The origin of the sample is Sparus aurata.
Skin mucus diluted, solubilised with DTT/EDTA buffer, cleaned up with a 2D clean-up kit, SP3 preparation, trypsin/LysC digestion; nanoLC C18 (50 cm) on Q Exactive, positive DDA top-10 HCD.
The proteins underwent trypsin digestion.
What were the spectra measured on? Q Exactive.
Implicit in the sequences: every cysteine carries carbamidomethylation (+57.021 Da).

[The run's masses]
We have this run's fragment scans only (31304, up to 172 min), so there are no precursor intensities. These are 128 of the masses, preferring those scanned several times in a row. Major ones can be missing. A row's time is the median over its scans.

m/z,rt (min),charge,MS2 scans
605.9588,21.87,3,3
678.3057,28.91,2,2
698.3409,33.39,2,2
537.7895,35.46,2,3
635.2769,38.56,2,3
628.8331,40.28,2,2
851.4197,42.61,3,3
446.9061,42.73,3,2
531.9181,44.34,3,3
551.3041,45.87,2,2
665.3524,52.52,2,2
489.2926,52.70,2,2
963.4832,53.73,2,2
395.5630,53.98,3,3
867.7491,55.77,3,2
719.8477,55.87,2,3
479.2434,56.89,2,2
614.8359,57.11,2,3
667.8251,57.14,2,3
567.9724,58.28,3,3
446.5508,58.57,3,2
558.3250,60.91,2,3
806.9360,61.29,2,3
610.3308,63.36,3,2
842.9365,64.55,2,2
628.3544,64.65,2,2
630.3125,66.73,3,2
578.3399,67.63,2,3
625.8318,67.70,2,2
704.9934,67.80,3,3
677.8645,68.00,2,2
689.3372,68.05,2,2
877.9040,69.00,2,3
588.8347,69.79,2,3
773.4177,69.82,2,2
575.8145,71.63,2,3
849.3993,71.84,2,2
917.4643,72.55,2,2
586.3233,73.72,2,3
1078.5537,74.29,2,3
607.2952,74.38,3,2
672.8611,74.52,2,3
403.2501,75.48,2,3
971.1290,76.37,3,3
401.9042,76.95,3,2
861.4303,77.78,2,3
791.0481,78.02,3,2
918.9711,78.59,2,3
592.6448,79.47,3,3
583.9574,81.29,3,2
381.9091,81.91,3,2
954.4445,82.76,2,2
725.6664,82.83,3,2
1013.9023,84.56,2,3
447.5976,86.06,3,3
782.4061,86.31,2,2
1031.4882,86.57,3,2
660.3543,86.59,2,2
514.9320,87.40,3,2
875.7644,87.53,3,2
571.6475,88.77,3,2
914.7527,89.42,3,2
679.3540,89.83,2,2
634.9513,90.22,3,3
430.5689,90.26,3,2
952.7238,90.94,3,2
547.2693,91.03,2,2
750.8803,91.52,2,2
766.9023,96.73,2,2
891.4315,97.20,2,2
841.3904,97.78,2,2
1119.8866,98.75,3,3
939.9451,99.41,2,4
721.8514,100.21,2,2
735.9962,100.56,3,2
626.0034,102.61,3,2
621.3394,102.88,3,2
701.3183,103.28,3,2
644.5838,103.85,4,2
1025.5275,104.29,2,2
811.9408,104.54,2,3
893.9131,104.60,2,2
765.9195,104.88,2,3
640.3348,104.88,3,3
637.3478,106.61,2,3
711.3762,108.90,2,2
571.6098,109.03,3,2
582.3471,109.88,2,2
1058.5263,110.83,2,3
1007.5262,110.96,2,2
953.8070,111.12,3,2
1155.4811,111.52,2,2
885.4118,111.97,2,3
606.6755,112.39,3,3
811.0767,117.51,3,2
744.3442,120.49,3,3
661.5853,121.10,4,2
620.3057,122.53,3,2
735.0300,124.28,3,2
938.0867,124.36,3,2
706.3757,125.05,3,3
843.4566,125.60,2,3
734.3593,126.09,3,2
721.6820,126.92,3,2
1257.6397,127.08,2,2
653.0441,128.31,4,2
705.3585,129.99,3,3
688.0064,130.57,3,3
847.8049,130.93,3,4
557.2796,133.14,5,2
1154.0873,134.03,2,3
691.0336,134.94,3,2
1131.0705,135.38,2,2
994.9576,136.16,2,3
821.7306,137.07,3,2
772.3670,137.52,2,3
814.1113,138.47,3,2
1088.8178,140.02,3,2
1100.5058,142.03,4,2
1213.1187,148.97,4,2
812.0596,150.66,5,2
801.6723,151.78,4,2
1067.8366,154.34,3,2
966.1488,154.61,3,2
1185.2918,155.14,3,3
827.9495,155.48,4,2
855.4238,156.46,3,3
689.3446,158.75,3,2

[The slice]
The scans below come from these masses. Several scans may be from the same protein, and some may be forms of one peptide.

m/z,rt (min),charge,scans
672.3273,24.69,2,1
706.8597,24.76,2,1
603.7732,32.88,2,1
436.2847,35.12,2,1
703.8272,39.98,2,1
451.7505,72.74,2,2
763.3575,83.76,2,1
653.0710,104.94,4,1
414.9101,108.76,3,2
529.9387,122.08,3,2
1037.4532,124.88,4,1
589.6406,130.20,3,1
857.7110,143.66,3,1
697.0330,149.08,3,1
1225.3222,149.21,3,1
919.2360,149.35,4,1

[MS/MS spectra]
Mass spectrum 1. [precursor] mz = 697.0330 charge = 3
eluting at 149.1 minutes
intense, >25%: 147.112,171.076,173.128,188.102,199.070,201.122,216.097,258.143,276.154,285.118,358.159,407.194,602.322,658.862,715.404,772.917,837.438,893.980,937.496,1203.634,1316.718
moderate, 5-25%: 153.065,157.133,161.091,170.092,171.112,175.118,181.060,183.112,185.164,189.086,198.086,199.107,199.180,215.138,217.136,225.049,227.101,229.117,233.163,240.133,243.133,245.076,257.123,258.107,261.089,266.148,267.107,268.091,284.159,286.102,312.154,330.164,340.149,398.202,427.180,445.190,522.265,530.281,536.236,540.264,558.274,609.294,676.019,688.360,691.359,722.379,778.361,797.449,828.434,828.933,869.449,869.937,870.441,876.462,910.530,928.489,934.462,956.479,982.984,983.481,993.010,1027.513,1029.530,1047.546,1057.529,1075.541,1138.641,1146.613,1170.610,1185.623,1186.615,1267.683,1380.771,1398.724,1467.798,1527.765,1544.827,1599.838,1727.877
Interpretation: NTSLEDLLGVLRELEMEK, 0.99
Matched peaks:
y1: 147.11
internal TS-CO: 161.09
internal TS-H2O: 171.08
internal LG: 171.11
internal SL-CO: 173.13
internal SL-H2O: 183.11
a2: 188.10
internal TS: 189.09
b2-H2O: 198.09
b2-NH3: 199.07
internal SL: 201.12
internal LE-CO: 215.14
b2: 216.10
internal DL: 229.12
internal LE: 243.13
internal ED: 245.08
y2-H2O: 258.14
internal EM: 261.09
y2: 276.15
b3-H2O: 285.12
b3-NH3: 286.10
internal SLE-H2O: 312.15
internal SLE: 330.16
internal LED-H2O: 340.15
internal LED: 358.16
b4-H2O: 398.20
y3: 407.19
internal SLED: 445.19
y4: 536.24
y10²⁺: 602.32
y11²⁺: 658.86
parent-NH3³⁺: 691.36
y12²⁺: 715.40
y13²⁺: 772.92
y6: 778.36
y14-H2O²⁺: 828.43
y14-NH3²⁺: 828.93
y14²⁺: 837.44
y15²⁺: 893.98
y16-H2O²⁺: 928.49
y7: 934.46
y16²⁺: 937.50
y8-H2O: 1029.53
y8: 1047.55
y9: 1146.61
y10-H2O: 1185.62
y10-NH3: 1186.62
y10: 1203.63
y11: 1316.72
y13: 1544.83

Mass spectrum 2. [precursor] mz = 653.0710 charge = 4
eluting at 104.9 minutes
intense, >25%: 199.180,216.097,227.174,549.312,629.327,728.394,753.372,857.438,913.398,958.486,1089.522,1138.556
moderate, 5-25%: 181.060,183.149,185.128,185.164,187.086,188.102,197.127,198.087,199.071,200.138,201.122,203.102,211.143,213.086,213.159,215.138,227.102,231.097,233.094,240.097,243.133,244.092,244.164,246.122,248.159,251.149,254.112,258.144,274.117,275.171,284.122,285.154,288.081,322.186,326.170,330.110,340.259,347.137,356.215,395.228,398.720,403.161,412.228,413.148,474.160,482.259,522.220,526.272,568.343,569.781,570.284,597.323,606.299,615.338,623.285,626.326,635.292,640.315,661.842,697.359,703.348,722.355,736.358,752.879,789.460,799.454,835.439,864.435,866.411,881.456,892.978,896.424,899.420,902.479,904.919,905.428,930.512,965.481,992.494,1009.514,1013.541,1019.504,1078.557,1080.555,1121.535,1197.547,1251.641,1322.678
Interpretation: LIETASWGDDQAAIEQQLNNHQK, 0.99
Matched peaks:
a2: 199.18
b2: 227.17
y2-NH3: 258.14
y2: 275.17
internal GDD: 288.08
b3: 356.22
y3: 412.23
internal WGDD: 474.16
y4: 526.27
y9²⁺: 569.78
y9²⁺ isotope: 570.28
b6-H2O: 597.32
b6: 615.34
y5-NH3: 623.29
y10²⁺: 626.33
y5: 640.32
y11²⁺: 661.84
y12²⁺: 697.36
y13-NH3²⁺: 752.88
y7-NH3: 864.44
y7: 881.46
y16²⁺: 904.92
y16²⁺ isotope: 905.43
y8-NH3: 992.49
y8: 1009.51
y9-NH3: 1121.54
y9: 1138.56
y10: 1251.64
y11: 1322.68

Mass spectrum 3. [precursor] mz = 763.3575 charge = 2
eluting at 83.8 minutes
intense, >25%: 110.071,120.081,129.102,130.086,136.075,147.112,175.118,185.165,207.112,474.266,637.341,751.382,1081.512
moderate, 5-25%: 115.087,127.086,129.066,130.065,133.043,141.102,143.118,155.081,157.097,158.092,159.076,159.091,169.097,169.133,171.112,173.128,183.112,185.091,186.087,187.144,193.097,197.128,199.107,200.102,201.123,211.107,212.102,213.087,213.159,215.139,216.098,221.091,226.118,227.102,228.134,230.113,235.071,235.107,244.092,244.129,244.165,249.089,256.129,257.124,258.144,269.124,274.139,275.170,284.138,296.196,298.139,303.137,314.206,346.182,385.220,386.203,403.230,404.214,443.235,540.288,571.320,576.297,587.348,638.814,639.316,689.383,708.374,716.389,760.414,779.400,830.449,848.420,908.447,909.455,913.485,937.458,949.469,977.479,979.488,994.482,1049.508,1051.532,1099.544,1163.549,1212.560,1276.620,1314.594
Interpretation: SFQDAM[Oxidation]GWIAQQK, 0.99
Matched peaks:
imm F: 120.08
y1-H2O: 129.10
y1-NH3: 130.09
y1: 147.11
imm W: 159.09
a2: 207.11
b2: 235.11
y2-NH3: 258.14
y2: 275.17
y3-H2O: 385.22
y3-NH3: 386.20
y3: 403.23
y4: 474.27
y5: 587.35
y7: 830.45
y8-CH4SO: 913.49
y8: 977.48
y10-CH4SO: 1099.54
y10: 1163.55

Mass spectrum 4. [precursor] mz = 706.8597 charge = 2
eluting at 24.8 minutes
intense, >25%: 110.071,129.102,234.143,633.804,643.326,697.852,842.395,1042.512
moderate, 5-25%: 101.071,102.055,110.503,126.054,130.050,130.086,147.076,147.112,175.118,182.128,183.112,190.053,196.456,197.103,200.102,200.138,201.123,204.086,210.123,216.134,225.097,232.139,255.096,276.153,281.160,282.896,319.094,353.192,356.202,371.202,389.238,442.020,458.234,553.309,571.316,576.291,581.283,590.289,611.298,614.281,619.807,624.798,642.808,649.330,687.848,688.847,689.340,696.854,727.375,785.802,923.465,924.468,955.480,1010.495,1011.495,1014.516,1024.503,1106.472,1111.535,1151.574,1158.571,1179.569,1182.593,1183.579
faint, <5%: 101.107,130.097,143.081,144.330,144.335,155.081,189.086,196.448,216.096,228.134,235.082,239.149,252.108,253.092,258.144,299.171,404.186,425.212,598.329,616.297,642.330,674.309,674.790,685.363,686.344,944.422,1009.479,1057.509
Interpretation: AQRLEEDLSHSK, 0.99
Matched peaks:
imm Q: 101.07
imm K: 101.11
imm E: 102.06
imm H: 110.07
y1-H2O: 129.10
y1-NH3: 130.09
y1: 147.11
internal LS-H2O: 183.11
internal SH-CO: 197.10
b2: 200.10
internal LS: 201.12
y2-H2O: 216.13
internal SH: 225.10
y2: 234.14
y3-H2O: 353.19
b3: 356.20
y3: 371.20
internal LSHS: 425.21
y4: 458.23
y5-H2O: 553.31
y5: 571.32
b10-H2O²⁺: 581.28
b10²⁺: 590.29
b5: 598.33
b11-H2O²⁺: 624.80
b11²⁺: 633.80
y6: 686.34
parent-H2O²⁺: 697.85
b6: 727.38
b7: 842.40
y8: 944.42
b8: 955.48
a9: 1014.52
b9-H2O: 1024.50
b9: 1042.51
y9: 1057.51
a10: 1151.57
b10: 1179.57

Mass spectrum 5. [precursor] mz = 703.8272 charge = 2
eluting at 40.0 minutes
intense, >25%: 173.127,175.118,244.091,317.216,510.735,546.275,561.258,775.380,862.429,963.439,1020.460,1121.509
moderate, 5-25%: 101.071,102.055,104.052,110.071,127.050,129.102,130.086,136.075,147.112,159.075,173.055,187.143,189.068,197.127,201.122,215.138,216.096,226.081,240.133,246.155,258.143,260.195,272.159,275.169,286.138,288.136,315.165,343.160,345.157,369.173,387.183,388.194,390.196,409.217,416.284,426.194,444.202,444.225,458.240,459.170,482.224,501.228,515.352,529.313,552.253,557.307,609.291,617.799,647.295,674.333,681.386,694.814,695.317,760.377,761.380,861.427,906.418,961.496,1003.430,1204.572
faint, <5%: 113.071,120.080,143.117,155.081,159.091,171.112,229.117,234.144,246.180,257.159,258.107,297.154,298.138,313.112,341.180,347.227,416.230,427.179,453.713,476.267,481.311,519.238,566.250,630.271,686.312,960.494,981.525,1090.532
Interpretation: GDLTGGMTQHYAR, 0.99
Matched peaks:
imm Q: 101.07
imm M: 104.05
imm H: 110.07
imm Y: 136.08
internal TG: 159.08
b2: 173.06
y1: 175.12
internal LT-CO: 187.14
internal GM: 189.07
internal LT-H2O: 197.13
internal LT: 215.14
internal TGG: 216.10
internal DL: 229.12
y2: 246.16
a3: 258.14
internal LTG: 272.16
b3: 286.14
b4-H2O: 369.17
b4: 387.18
y6²⁺: 388.19
y3: 409.22
b5-H2O: 426.19
b5: 444.20
y7²⁺: 453.71
y8²⁺: 482.22
b6: 501.23
y9²⁺: 510.74
y4: 546.28
y10-H2O²⁺: 552.25
y10²⁺: 561.26
y11-NH3²⁺: 609.29
y11²⁺: 617.80
y5: 674.33
parent-H2O²⁺: 694.81
parent-H2O²⁺ isotope: 695.32
y6: 775.38
y7: 906.42
y8: 963.44
y9-NH3: 1003.43
y9: 1020.46
y10: 1121.51
Another precursor seems to contribute: SINEVTIQEDQK [z=2] - y1 147.11, b2 201.12, y2 275.17, b3 315.17, y3 390.20, y4 519.24, y5 647.30, y6 760.38, y7 861.43, y8 960.49

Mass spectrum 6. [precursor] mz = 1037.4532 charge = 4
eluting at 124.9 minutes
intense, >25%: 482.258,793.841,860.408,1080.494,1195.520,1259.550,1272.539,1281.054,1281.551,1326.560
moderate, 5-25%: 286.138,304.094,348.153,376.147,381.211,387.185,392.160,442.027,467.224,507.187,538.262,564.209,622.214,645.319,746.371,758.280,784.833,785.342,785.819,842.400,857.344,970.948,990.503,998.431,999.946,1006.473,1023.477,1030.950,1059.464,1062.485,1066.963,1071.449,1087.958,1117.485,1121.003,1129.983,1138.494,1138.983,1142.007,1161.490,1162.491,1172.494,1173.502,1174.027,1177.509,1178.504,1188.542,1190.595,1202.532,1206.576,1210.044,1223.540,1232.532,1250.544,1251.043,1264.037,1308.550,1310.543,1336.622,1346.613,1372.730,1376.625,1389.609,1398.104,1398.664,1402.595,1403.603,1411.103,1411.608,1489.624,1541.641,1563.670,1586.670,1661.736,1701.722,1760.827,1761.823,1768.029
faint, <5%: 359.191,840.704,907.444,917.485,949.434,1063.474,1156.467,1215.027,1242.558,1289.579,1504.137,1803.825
Interpretation: GDLTGGMTQHYAR[Deamidated]SEVVHGGGNGYDPYMDGYNTYTFSK, 0.90
Matched peaks:
b3: 286.14
internal MDG: 304.09
a4: 359.19
internal YDP: 376.15
y3: 381.21
b4: 387.19
internal PYM: 392.16
y4: 482.26
internal DPYM: 507.19
internal PYMDG: 564.21
y5: 645.32
y6: 746.37
y13-H2O²⁺: 784.83
y13²⁺: 793.84
y7-H2O: 842.40
y7: 860.41
b18²⁺: 970.95
b10: 998.43
y8: 1023.48
y9-H2O: 1062.49
y9-NH3: 1063.47
y9: 1080.49
b23²⁺: 1142.01
b11: 1161.49
b11 isotope: 1162.49
y10-H2O: 1177.51
y10-NH3: 1178.50
y10: 1195.52
b24-NH3²⁺: 1215.03
b24²⁺: 1223.54
b12: 1232.53
b25-NH3²⁺: 1272.54
b25²⁺: 1281.05
b25²⁺ isotope: 1281.55
y11-H2O: 1308.55
y11: 1326.56
b13: 1389.61
b27-NH3²⁺: 1402.60
b27²⁺: 1411.10
b27²⁺ isotope: 1411.61
y12: 1489.62
y13: 1586.67
b17: 1803.83

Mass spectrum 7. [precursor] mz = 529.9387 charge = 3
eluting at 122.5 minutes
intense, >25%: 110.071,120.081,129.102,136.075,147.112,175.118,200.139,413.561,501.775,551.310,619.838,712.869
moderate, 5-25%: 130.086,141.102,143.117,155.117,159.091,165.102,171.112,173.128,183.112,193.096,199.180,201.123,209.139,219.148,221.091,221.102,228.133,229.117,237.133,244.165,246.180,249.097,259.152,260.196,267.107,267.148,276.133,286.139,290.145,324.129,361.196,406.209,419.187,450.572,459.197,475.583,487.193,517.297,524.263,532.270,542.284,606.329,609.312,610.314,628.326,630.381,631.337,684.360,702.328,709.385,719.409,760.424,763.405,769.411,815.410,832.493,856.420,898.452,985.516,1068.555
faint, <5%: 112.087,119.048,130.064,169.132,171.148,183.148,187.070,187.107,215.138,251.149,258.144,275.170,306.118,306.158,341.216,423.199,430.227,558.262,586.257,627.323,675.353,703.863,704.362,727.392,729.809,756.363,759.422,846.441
Interpretation: YGEHVGLLSDRWR, 0.99
Matched peaks:
imm H: 110.07
imm R-NH3: 112.09
imm Y: 136.08
internal GL-CO: 143.12
imm W: 159.09
internal GL: 171.11
internal LS-CO: 173.13
y1: 175.12
internal LS-H2O: 183.11
internal GE: 187.07
a2: 193.10
internal LS: 201.12
internal HV-CO: 209.14
b2: 221.09
internal HV: 237.13
internal EH-H2O: 249.10
y3²⁺: 259.15
internal EH: 267.11
internal GEH-H2O: 306.12
internal GEH: 324.13
y2: 361.20
y10³⁺: 413.56
internal GEHV: 423.20
a4: 459.20
y12³⁺: 475.58
b4: 487.19
y8²⁺: 501.78
y3: 517.30
parent-NH3³⁺: 524.26
y9²⁺: 551.31
a5: 558.26
b5: 586.26
y10²⁺: 619.84
y11-H2O²⁺: 675.35
y11²⁺: 684.36
y5-NH3: 702.33
y12-H2O²⁺: 703.86
y12-NH3²⁺: 704.36
y12²⁺: 712.87
b7: 756.36
y6-NH3: 815.41
y8-NH3: 985.52

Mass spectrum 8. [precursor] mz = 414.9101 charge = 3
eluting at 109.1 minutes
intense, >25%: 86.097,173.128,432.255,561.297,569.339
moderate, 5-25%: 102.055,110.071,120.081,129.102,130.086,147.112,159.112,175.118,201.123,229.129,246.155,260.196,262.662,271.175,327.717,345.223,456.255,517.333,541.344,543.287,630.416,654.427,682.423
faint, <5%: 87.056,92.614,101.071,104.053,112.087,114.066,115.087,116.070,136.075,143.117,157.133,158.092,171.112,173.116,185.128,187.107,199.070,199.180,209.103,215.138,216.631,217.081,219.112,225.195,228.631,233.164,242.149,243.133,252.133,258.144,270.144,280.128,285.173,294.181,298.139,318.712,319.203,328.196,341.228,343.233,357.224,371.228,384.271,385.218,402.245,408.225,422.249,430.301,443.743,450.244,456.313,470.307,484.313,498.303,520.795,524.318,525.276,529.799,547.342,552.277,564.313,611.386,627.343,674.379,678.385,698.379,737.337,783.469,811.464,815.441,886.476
Interpretation: ALRDLLESVAR, 0.99
Matched peaks:
imm L/I: 86.10
imm E: 102.06
imm R-NH3: 112.09
internal VA-CO: 143.12
a2: 157.13
y1-NH3: 158.09
internal SV-CO: 159.11
internal VA: 171.11
y3²⁺: 173.12
y1: 175.12
b2: 185.13
internal SV: 187.11
internal ES-H2O: 199.07
internal LE-CO: 215.14
y4²⁺: 216.63
internal ES: 217.08
b4²⁺: 228.63
y2-NH3: 229.13
internal LE: 243.13
y2: 246.16
internal SVA: 258.14
b5²⁺: 285.17
y3-NH3: 328.20
b3: 341.23
y3: 345.22
internal LRD: 385.22
y4: 432.26
b4: 456.26
internal LRDL: 498.30
y9-H2O²⁺: 520.80
y9²⁺: 529.80
a5: 541.34
y5-H2O: 543.29
y5: 561.30
b5: 569.34
a6: 654.43
y6: 674.38
b6: 682.42
a7: 783.47
b7: 811.46

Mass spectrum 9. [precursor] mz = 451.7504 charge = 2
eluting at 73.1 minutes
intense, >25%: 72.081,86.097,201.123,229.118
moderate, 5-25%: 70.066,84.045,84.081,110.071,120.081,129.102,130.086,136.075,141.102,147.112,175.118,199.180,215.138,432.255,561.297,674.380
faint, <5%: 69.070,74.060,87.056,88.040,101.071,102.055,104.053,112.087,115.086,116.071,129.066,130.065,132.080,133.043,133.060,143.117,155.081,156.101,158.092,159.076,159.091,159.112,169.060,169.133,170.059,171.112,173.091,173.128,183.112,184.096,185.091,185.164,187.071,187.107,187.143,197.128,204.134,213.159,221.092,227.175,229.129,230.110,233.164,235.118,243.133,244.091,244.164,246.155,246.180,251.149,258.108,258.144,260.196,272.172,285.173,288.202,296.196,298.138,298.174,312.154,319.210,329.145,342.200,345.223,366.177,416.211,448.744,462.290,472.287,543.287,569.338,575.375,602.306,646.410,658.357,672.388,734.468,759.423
Relative to scan 8, this peptide measures about 340.22 Da lighter. Recurring here: that scan's y1, y2, y3, y4, y5 and y6. Moved by the same mass: that scan's b5 to 229.12 (b2 here), b6 to 342.20 (b3 here).
Interpretation: DLLESVAR, 0.99
Matched peaks:
imm V: 72.08
imm E-H2O: 84.05
imm L/I: 86.10
a1: 88.04
imm E: 102.06
imm R-NH3: 112.09
internal VA-CO: 143.12
y1-NH3: 158.09
internal SV-CO: 159.11
internal VA: 171.11
y1: 175.12
internal SV: 187.11
internal LL-CO: 199.18
a2: 201.12
internal LE-CO: 215.14
internal LL: 227.18
b2: 229.12
y2-NH3: 229.13
internal LE: 243.13
y2: 246.16
internal SVA: 258.14
b3: 342.20
y3: 345.22
y4: 432.26
y5-H2O: 543.29
y5: 561.30
y6: 674.38

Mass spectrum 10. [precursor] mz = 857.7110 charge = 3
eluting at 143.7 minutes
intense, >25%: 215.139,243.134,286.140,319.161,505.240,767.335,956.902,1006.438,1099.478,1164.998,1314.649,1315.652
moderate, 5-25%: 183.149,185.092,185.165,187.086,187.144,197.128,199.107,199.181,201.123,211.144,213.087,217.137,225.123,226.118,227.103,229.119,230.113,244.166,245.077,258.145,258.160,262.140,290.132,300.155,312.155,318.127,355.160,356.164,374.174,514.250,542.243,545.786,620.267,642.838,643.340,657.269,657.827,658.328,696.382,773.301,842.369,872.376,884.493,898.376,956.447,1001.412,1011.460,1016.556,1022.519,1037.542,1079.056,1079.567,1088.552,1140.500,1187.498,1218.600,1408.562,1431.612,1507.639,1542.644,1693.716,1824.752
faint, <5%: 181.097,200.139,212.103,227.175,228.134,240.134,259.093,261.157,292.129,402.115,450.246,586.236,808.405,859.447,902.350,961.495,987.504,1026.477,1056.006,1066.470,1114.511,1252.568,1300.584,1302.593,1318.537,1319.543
Interpretation: EIMWVNDREEEELMFDWGDK, 0.99
Matched peaks:
a2: 215.14
b2-H2O: 225.12
b2: 243.13
internal EE: 259.09
y2: 262.14
internal MW-CO: 290.13
internal MW: 318.13
y3: 319.16
b3-H2O: 356.16
b3: 374.17
y4: 505.24
b4-H2O: 542.24
y5: 620.27
y6: 767.34
y13²⁺: 842.37
y7: 898.38
y15²⁺: 956.90
y16²⁺: 1006.44
y8: 1011.46
b8-H2O: 1026.48
y17²⁺: 1099.48
y9: 1140.50
y18²⁺: 1165.00
b11: 1431.61
b12-H2O: 1542.64
Another precursor seems to contribute: DGLLPEQTYFVGFAR [z=2] - b3 286.14, y4 450.25, y6 696.38, y7 859.45, y9 1088.55, y11 1314.65

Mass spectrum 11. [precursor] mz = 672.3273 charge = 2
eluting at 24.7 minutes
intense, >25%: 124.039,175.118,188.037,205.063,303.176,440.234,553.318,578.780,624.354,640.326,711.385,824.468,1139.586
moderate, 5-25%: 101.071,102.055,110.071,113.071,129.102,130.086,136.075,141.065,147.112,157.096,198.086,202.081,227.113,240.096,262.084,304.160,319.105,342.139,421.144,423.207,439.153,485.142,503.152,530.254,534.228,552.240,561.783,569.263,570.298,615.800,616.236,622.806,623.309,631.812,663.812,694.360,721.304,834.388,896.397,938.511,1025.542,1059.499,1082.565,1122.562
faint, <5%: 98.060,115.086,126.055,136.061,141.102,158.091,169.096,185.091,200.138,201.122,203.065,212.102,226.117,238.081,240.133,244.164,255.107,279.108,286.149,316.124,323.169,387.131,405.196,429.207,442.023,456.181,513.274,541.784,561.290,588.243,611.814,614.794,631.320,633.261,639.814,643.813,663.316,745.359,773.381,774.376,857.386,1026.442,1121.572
Interpretation: GM[Oxidation]GGSNLSAIHQR, 0.99
Matched peaks:
imm Q: 101.07
imm H: 110.07
b2-CH4SO: 141.07
y1-NH3: 158.09
y1: 175.12
b3-CH4SO: 198.09
internal LS: 201.12
internal SN: 202.08
b2: 205.06
b4-CH4SO: 255.11
b3: 262.08
y2-NH3: 286.15
y2: 303.18
internal GGSN: 316.12
b4: 319.11
b5-CH4SO: 342.14
y3-NH3: 423.21
y3: 440.23
b6-CH4SO: 456.18
b6-NH3: 503.15
y9²⁺: 513.27
y10²⁺: 541.78
y4: 553.32
y11-H2O²⁺: 561.29
y11-NH3²⁺: 561.78
b7-CH4SO: 569.26
y11²⁺: 570.30
y12-CH4SO²⁺: 611.81
b7-NH3: 616.24
y5: 624.35
b7: 633.26
parent-CH4SO²⁺: 640.33
y12²⁺: 643.81
parent-H2O²⁺: 663.32
parent-NH3²⁺: 663.81
y6-NH3: 694.36
y6: 711.39
y7: 824.47
y8: 938.51
y9: 1025.54
y10: 1082.57
y11-H2O: 1121.57
y11-NH3: 1122.56
y11: 1139.59

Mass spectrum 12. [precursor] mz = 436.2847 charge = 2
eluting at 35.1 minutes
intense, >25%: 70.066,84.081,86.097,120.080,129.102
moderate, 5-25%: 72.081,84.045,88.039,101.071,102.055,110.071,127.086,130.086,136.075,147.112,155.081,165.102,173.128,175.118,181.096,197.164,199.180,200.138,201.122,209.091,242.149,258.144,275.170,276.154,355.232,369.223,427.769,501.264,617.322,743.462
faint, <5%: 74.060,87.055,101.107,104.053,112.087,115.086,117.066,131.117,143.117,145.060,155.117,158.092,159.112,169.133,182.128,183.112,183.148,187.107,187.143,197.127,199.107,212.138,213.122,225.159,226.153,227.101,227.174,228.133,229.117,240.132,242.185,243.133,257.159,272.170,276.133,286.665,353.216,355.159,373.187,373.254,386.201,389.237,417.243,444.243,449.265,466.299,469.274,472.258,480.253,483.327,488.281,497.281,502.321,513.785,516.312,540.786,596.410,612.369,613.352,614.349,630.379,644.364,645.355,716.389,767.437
Interpretation: KLQLLEK, 0.65 or KIQLLEK, 0.30
These differ only by I and L, which have the same mass.
Matched peaks (best match):
imm E-H2O: 84.05
imm K-NH3: 84.08
imm L/I: 86.10
imm Q: 101.07
a1: 101.11
imm E: 102.06
y1-H2O: 129.10
y1-NH3: 130.09
y1: 147.11
b2-NH3: 225.16
b2: 242.19
y2-H2O: 258.14
y2: 276.15
b3-NH3: 353.22
internal LQL: 355.23
y3: 389.24
parent-NH3²⁺: 427.77
b4-NH3: 466.30
b4: 483.33
y4: 502.32
b5: 596.41
y5-H2O: 612.37
y5-NH3: 613.35
y5: 630.38
y6: 743.46

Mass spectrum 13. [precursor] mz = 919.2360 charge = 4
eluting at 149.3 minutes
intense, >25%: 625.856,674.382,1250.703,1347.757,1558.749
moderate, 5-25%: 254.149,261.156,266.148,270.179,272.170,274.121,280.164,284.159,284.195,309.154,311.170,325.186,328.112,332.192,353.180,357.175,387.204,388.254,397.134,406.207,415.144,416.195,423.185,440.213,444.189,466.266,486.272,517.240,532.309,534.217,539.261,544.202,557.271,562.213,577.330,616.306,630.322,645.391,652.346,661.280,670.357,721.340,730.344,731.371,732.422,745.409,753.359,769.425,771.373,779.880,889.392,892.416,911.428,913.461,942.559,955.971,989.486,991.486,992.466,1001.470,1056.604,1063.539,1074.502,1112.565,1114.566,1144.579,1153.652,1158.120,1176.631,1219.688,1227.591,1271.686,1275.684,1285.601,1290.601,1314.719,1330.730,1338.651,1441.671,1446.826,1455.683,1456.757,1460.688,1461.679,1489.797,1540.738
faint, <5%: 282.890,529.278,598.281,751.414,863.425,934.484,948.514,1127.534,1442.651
Interpretation: SKWDITGPGGLDMTVPSVCLIVPPPNPLSISLANK, 0.99
Matched peaks:
y2: 261.16
internal VPS-H2O: 266.15
internal CL: 274.12
internal VPS: 284.16
internal PPN: 309.15
internal NPL: 325.19
y3: 332.19
internal CLI: 387.20
internal PPPN: 406.21
internal PGGLD: 440.21
internal PSVC: 444.19
internal VCLI: 486.27
b4: 517.24
y5: 532.31
internal PSVCL: 557.27
y11²⁺: 577.33
y12²⁺: 625.86
b5: 630.32
y6: 645.39
internal PSVCLI: 670.36
y13²⁺: 674.38
b14-H2O²⁺: 721.34
b14²⁺: 730.34
b6: 731.37
y7: 732.42
b7-NH3: 771.37
b15²⁺: 779.88
y9: 942.56
b19-H2O²⁺: 992.47
b19²⁺: 1001.47
y10: 1056.60
b11: 1112.57
y11: 1153.65
b12: 1227.59
y12: 1250.70
y13-NH3: 1330.73
y13: 1347.76
b14-H2O: 1441.67
b14-NH3: 1442.65
y14: 1446.83
b15-H2O: 1540.74
b15: 1558.75

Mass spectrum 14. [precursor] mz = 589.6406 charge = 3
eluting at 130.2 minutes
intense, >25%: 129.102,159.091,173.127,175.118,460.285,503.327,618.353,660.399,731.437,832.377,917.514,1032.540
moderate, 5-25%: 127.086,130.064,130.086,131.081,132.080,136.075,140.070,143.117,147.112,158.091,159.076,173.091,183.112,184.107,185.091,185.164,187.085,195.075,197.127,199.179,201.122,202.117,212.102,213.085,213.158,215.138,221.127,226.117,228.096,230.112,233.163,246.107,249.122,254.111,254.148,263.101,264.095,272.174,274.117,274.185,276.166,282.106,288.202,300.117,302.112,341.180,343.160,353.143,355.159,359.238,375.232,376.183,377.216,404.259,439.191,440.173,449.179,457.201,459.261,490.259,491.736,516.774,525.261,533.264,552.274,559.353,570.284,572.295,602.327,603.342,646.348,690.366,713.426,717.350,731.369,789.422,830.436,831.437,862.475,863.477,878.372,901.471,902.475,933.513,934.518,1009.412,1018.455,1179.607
Interpretation: QTSASLFDWIDVTRK, 0.99
Matched peaks:
y1-H2O: 129.10
y1-NH3: 130.09
internal SA-CO: 131.08
y1: 147.11
internal SA: 159.08
imm W: 159.09
internal SL-CO: 173.13
internal SL-H2O: 183.11
internal SL: 201.12
a2: 202.12
b2-H2O: 212.10
b2-NH3: 213.09
internal SAS-H2O: 228.10
b2: 230.11
internal SAS: 246.11
internal FD: 263.10
internal DW-CO: 274.12
b3-NH3: 300.12
internal DW: 302.11
internal LFD: 376.18
y3: 404.26
internal FDW: 449.18
b5-H2O: 457.20
y7²⁺: 459.26
y4: 503.33
y8²⁺: 516.77
b6-H2O: 570.28
y5: 618.35
y11²⁺: 690.37
y6-H2O: 713.43
b7-H2O: 717.35
y6: 731.44
b8-H2O: 832.38
y7: 917.51
b9-H2O: 1018.46
y8: 1032.54
y9: 1179.61
Another precursor seems to contribute: KFTPQEVAMATVTALR [z=3] - y1 175.12, y2 288.20, y3 359.24, b3 377.22, y4 460.29, y5 559.35, b5 602.33, y6 660.40, b6 731.37, b7 830.44, y8 862.48, b8 901.47, y9 933.51

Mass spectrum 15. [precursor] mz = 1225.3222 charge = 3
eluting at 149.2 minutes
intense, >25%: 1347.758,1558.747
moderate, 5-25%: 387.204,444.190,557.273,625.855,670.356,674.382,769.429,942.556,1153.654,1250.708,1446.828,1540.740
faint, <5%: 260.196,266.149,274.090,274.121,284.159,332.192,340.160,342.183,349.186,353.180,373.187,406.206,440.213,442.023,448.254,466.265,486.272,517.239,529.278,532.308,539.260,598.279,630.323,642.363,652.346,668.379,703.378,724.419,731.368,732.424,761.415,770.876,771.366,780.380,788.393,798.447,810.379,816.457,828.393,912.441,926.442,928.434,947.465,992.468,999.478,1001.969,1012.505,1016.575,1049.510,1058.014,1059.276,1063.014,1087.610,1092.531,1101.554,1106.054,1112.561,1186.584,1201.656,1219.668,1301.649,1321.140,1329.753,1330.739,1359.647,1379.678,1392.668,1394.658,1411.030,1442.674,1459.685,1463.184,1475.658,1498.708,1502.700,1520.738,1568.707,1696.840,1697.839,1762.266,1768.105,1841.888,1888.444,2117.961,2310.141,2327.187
The same neutral mass as scan 13, at another charge and at about the same time. The peaks in common include that scan's y7, y9, y11, y12, y12²⁺, y13, y13²⁺ and y14.
Interpretation: SKWDITGPGGLDMTVPSVCLIVPPPNPLSISLANK, 0.90
Matched peaks:
internal VPS-H2O: 266.15
internal CL: 274.12
internal VPS: 284.16
y3: 332.19
internal VCL: 373.19
internal CLI: 387.20
internal PPPN: 406.21
internal PGGLD: 440.21
internal PSVC: 444.19
internal VCLI: 486.27
b4: 517.24
y5: 532.31
internal PSVCL: 557.27
y12²⁺: 625.86
b5: 630.32
internal PSVCLI: 670.36
y13²⁺: 674.38
a6: 703.38
b6: 731.37
y7: 732.42
b15-H2O²⁺: 770.88
b7-NH3: 771.37
b7: 788.39
b18-H2O²⁺: 912.44
y9: 942.56
b19-H2O²⁺: 992.47
b10: 999.48
b20-NH3²⁺: 1049.51
b20²⁺: 1058.01
b21-NH3²⁺: 1106.05
b11: 1112.56
y11: 1153.65
y12: 1250.71
y13-H2O: 1329.75
y13-NH3: 1330.74
y13: 1347.76
y14: 1446.83
b14: 1459.69
b15-H2O: 1540.74
b15: 1558.75
b18: 1841.89
b22-NH3: 2310.14
b22: 2327.19

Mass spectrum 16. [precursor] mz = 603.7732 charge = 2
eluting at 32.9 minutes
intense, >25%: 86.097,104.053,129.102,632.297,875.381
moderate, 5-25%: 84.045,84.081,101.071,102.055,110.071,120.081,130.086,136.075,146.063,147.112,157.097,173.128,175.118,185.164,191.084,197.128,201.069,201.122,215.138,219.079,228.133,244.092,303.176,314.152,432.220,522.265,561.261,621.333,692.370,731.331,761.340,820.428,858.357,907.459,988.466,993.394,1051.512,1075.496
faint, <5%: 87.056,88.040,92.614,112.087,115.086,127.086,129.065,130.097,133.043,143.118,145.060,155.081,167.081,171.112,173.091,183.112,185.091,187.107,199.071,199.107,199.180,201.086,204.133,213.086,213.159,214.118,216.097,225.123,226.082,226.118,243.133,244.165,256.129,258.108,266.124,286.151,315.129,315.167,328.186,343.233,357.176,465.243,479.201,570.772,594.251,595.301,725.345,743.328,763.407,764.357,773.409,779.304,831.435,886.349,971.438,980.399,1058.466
Interpretation: MSINEAEEQR, 0.99
Matched peaks:
imm E-H2O: 84.05
imm L/I: 86.10
imm N: 87.06
imm Q: 101.07
imm E: 102.06
imm M: 104.05
imm R-NH3: 112.09
internal EA-CO: 173.09
internal SI-CO: 173.13
y1: 175.12
internal SI-H2O: 183.11
a2: 191.08
b2-H2O: 201.07
internal EA: 201.09
internal SI: 201.12
internal NE-CO: 216.10
b2: 219.08
internal NE-H2O: 226.08
internal IN: 228.13
internal NE: 244.09
internal EQ: 258.11
y2-NH3: 286.15
y2: 303.18
b3-H2O: 314.15
internal NEA: 315.13
internal SIN: 315.17
internal INE: 357.18
y3: 432.22
y4: 561.26
y5: 632.30
y6-H2O: 743.33
y6: 761.34
y7-NH3: 858.36
y7: 875.38
y8-NH3: 971.44
y8: 988.47
y9-NH3: 1058.47
y9: 1075.50

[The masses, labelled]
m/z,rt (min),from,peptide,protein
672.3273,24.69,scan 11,GM[Oxidation]GGSNLSAIHQR,Desmoplakin b (A0A671W225)
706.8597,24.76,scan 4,AQRLEEDLSHSK,Desmoplakin b (A0A671W225)
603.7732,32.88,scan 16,MSINEAEEQR,a variant or close relative of Desmoplakin b (A0A671W225)
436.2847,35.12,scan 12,KLQLLEK (I or L uncertain),Desmoplakin b (A0A671W225)
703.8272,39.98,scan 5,GDLTGGMTQHYAR,Desmoplakin b (A0A671W225)
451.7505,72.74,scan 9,DLLESVAR,Desmoplakin b (A0A671W225)
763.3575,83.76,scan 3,SFQDAM[Oxidation]GWIAQQK,Desmoplakin b (A0A671W225)
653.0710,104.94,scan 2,LIETASWGDDQAAIEQQLNNHQK,Desmoplakin b (A0A671W225)
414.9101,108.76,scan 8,ALRDLLESVAR,Desmoplakin b (A0A671W225)
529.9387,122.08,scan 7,YGEHVGLLSDRWR,Desmoplakin b (A0A671W225)
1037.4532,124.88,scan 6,GDLTGGMTQHYAR[Deamidated]SEVVHGGGNGYDPYMDGYNTYTFSK,Desmoplakin b (A0A671W225)
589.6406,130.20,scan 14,QTSASLFDWIDVTRK,Desmoplakin b (A0A671W225)
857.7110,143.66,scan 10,EIMWVNDREEEELMFDWGDK,Desmoplakin b (A0A671W225)
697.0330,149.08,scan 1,NTSLEDLLGVLRELEMEK,Desmoplakin b (A0A671W225)
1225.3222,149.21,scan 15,SKWDITGPGGLDMTVPSVCLIVPPPNPLSISLANK,Desmoplakin b (A0A671W225)
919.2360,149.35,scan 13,SKWDITGPGGLDMTVPSVCLIVPPPNPLSISLANK,Desmoplakin b (A0A671W225)

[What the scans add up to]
- Scans 1, 2, 3, 4, 5, 6, 7, 8, 9, 10, 11, 12, 13, 14, 15 and 16: 15 peptides of Desmoplakin b (LOC115591463, A0A671W225) or of its close relatives.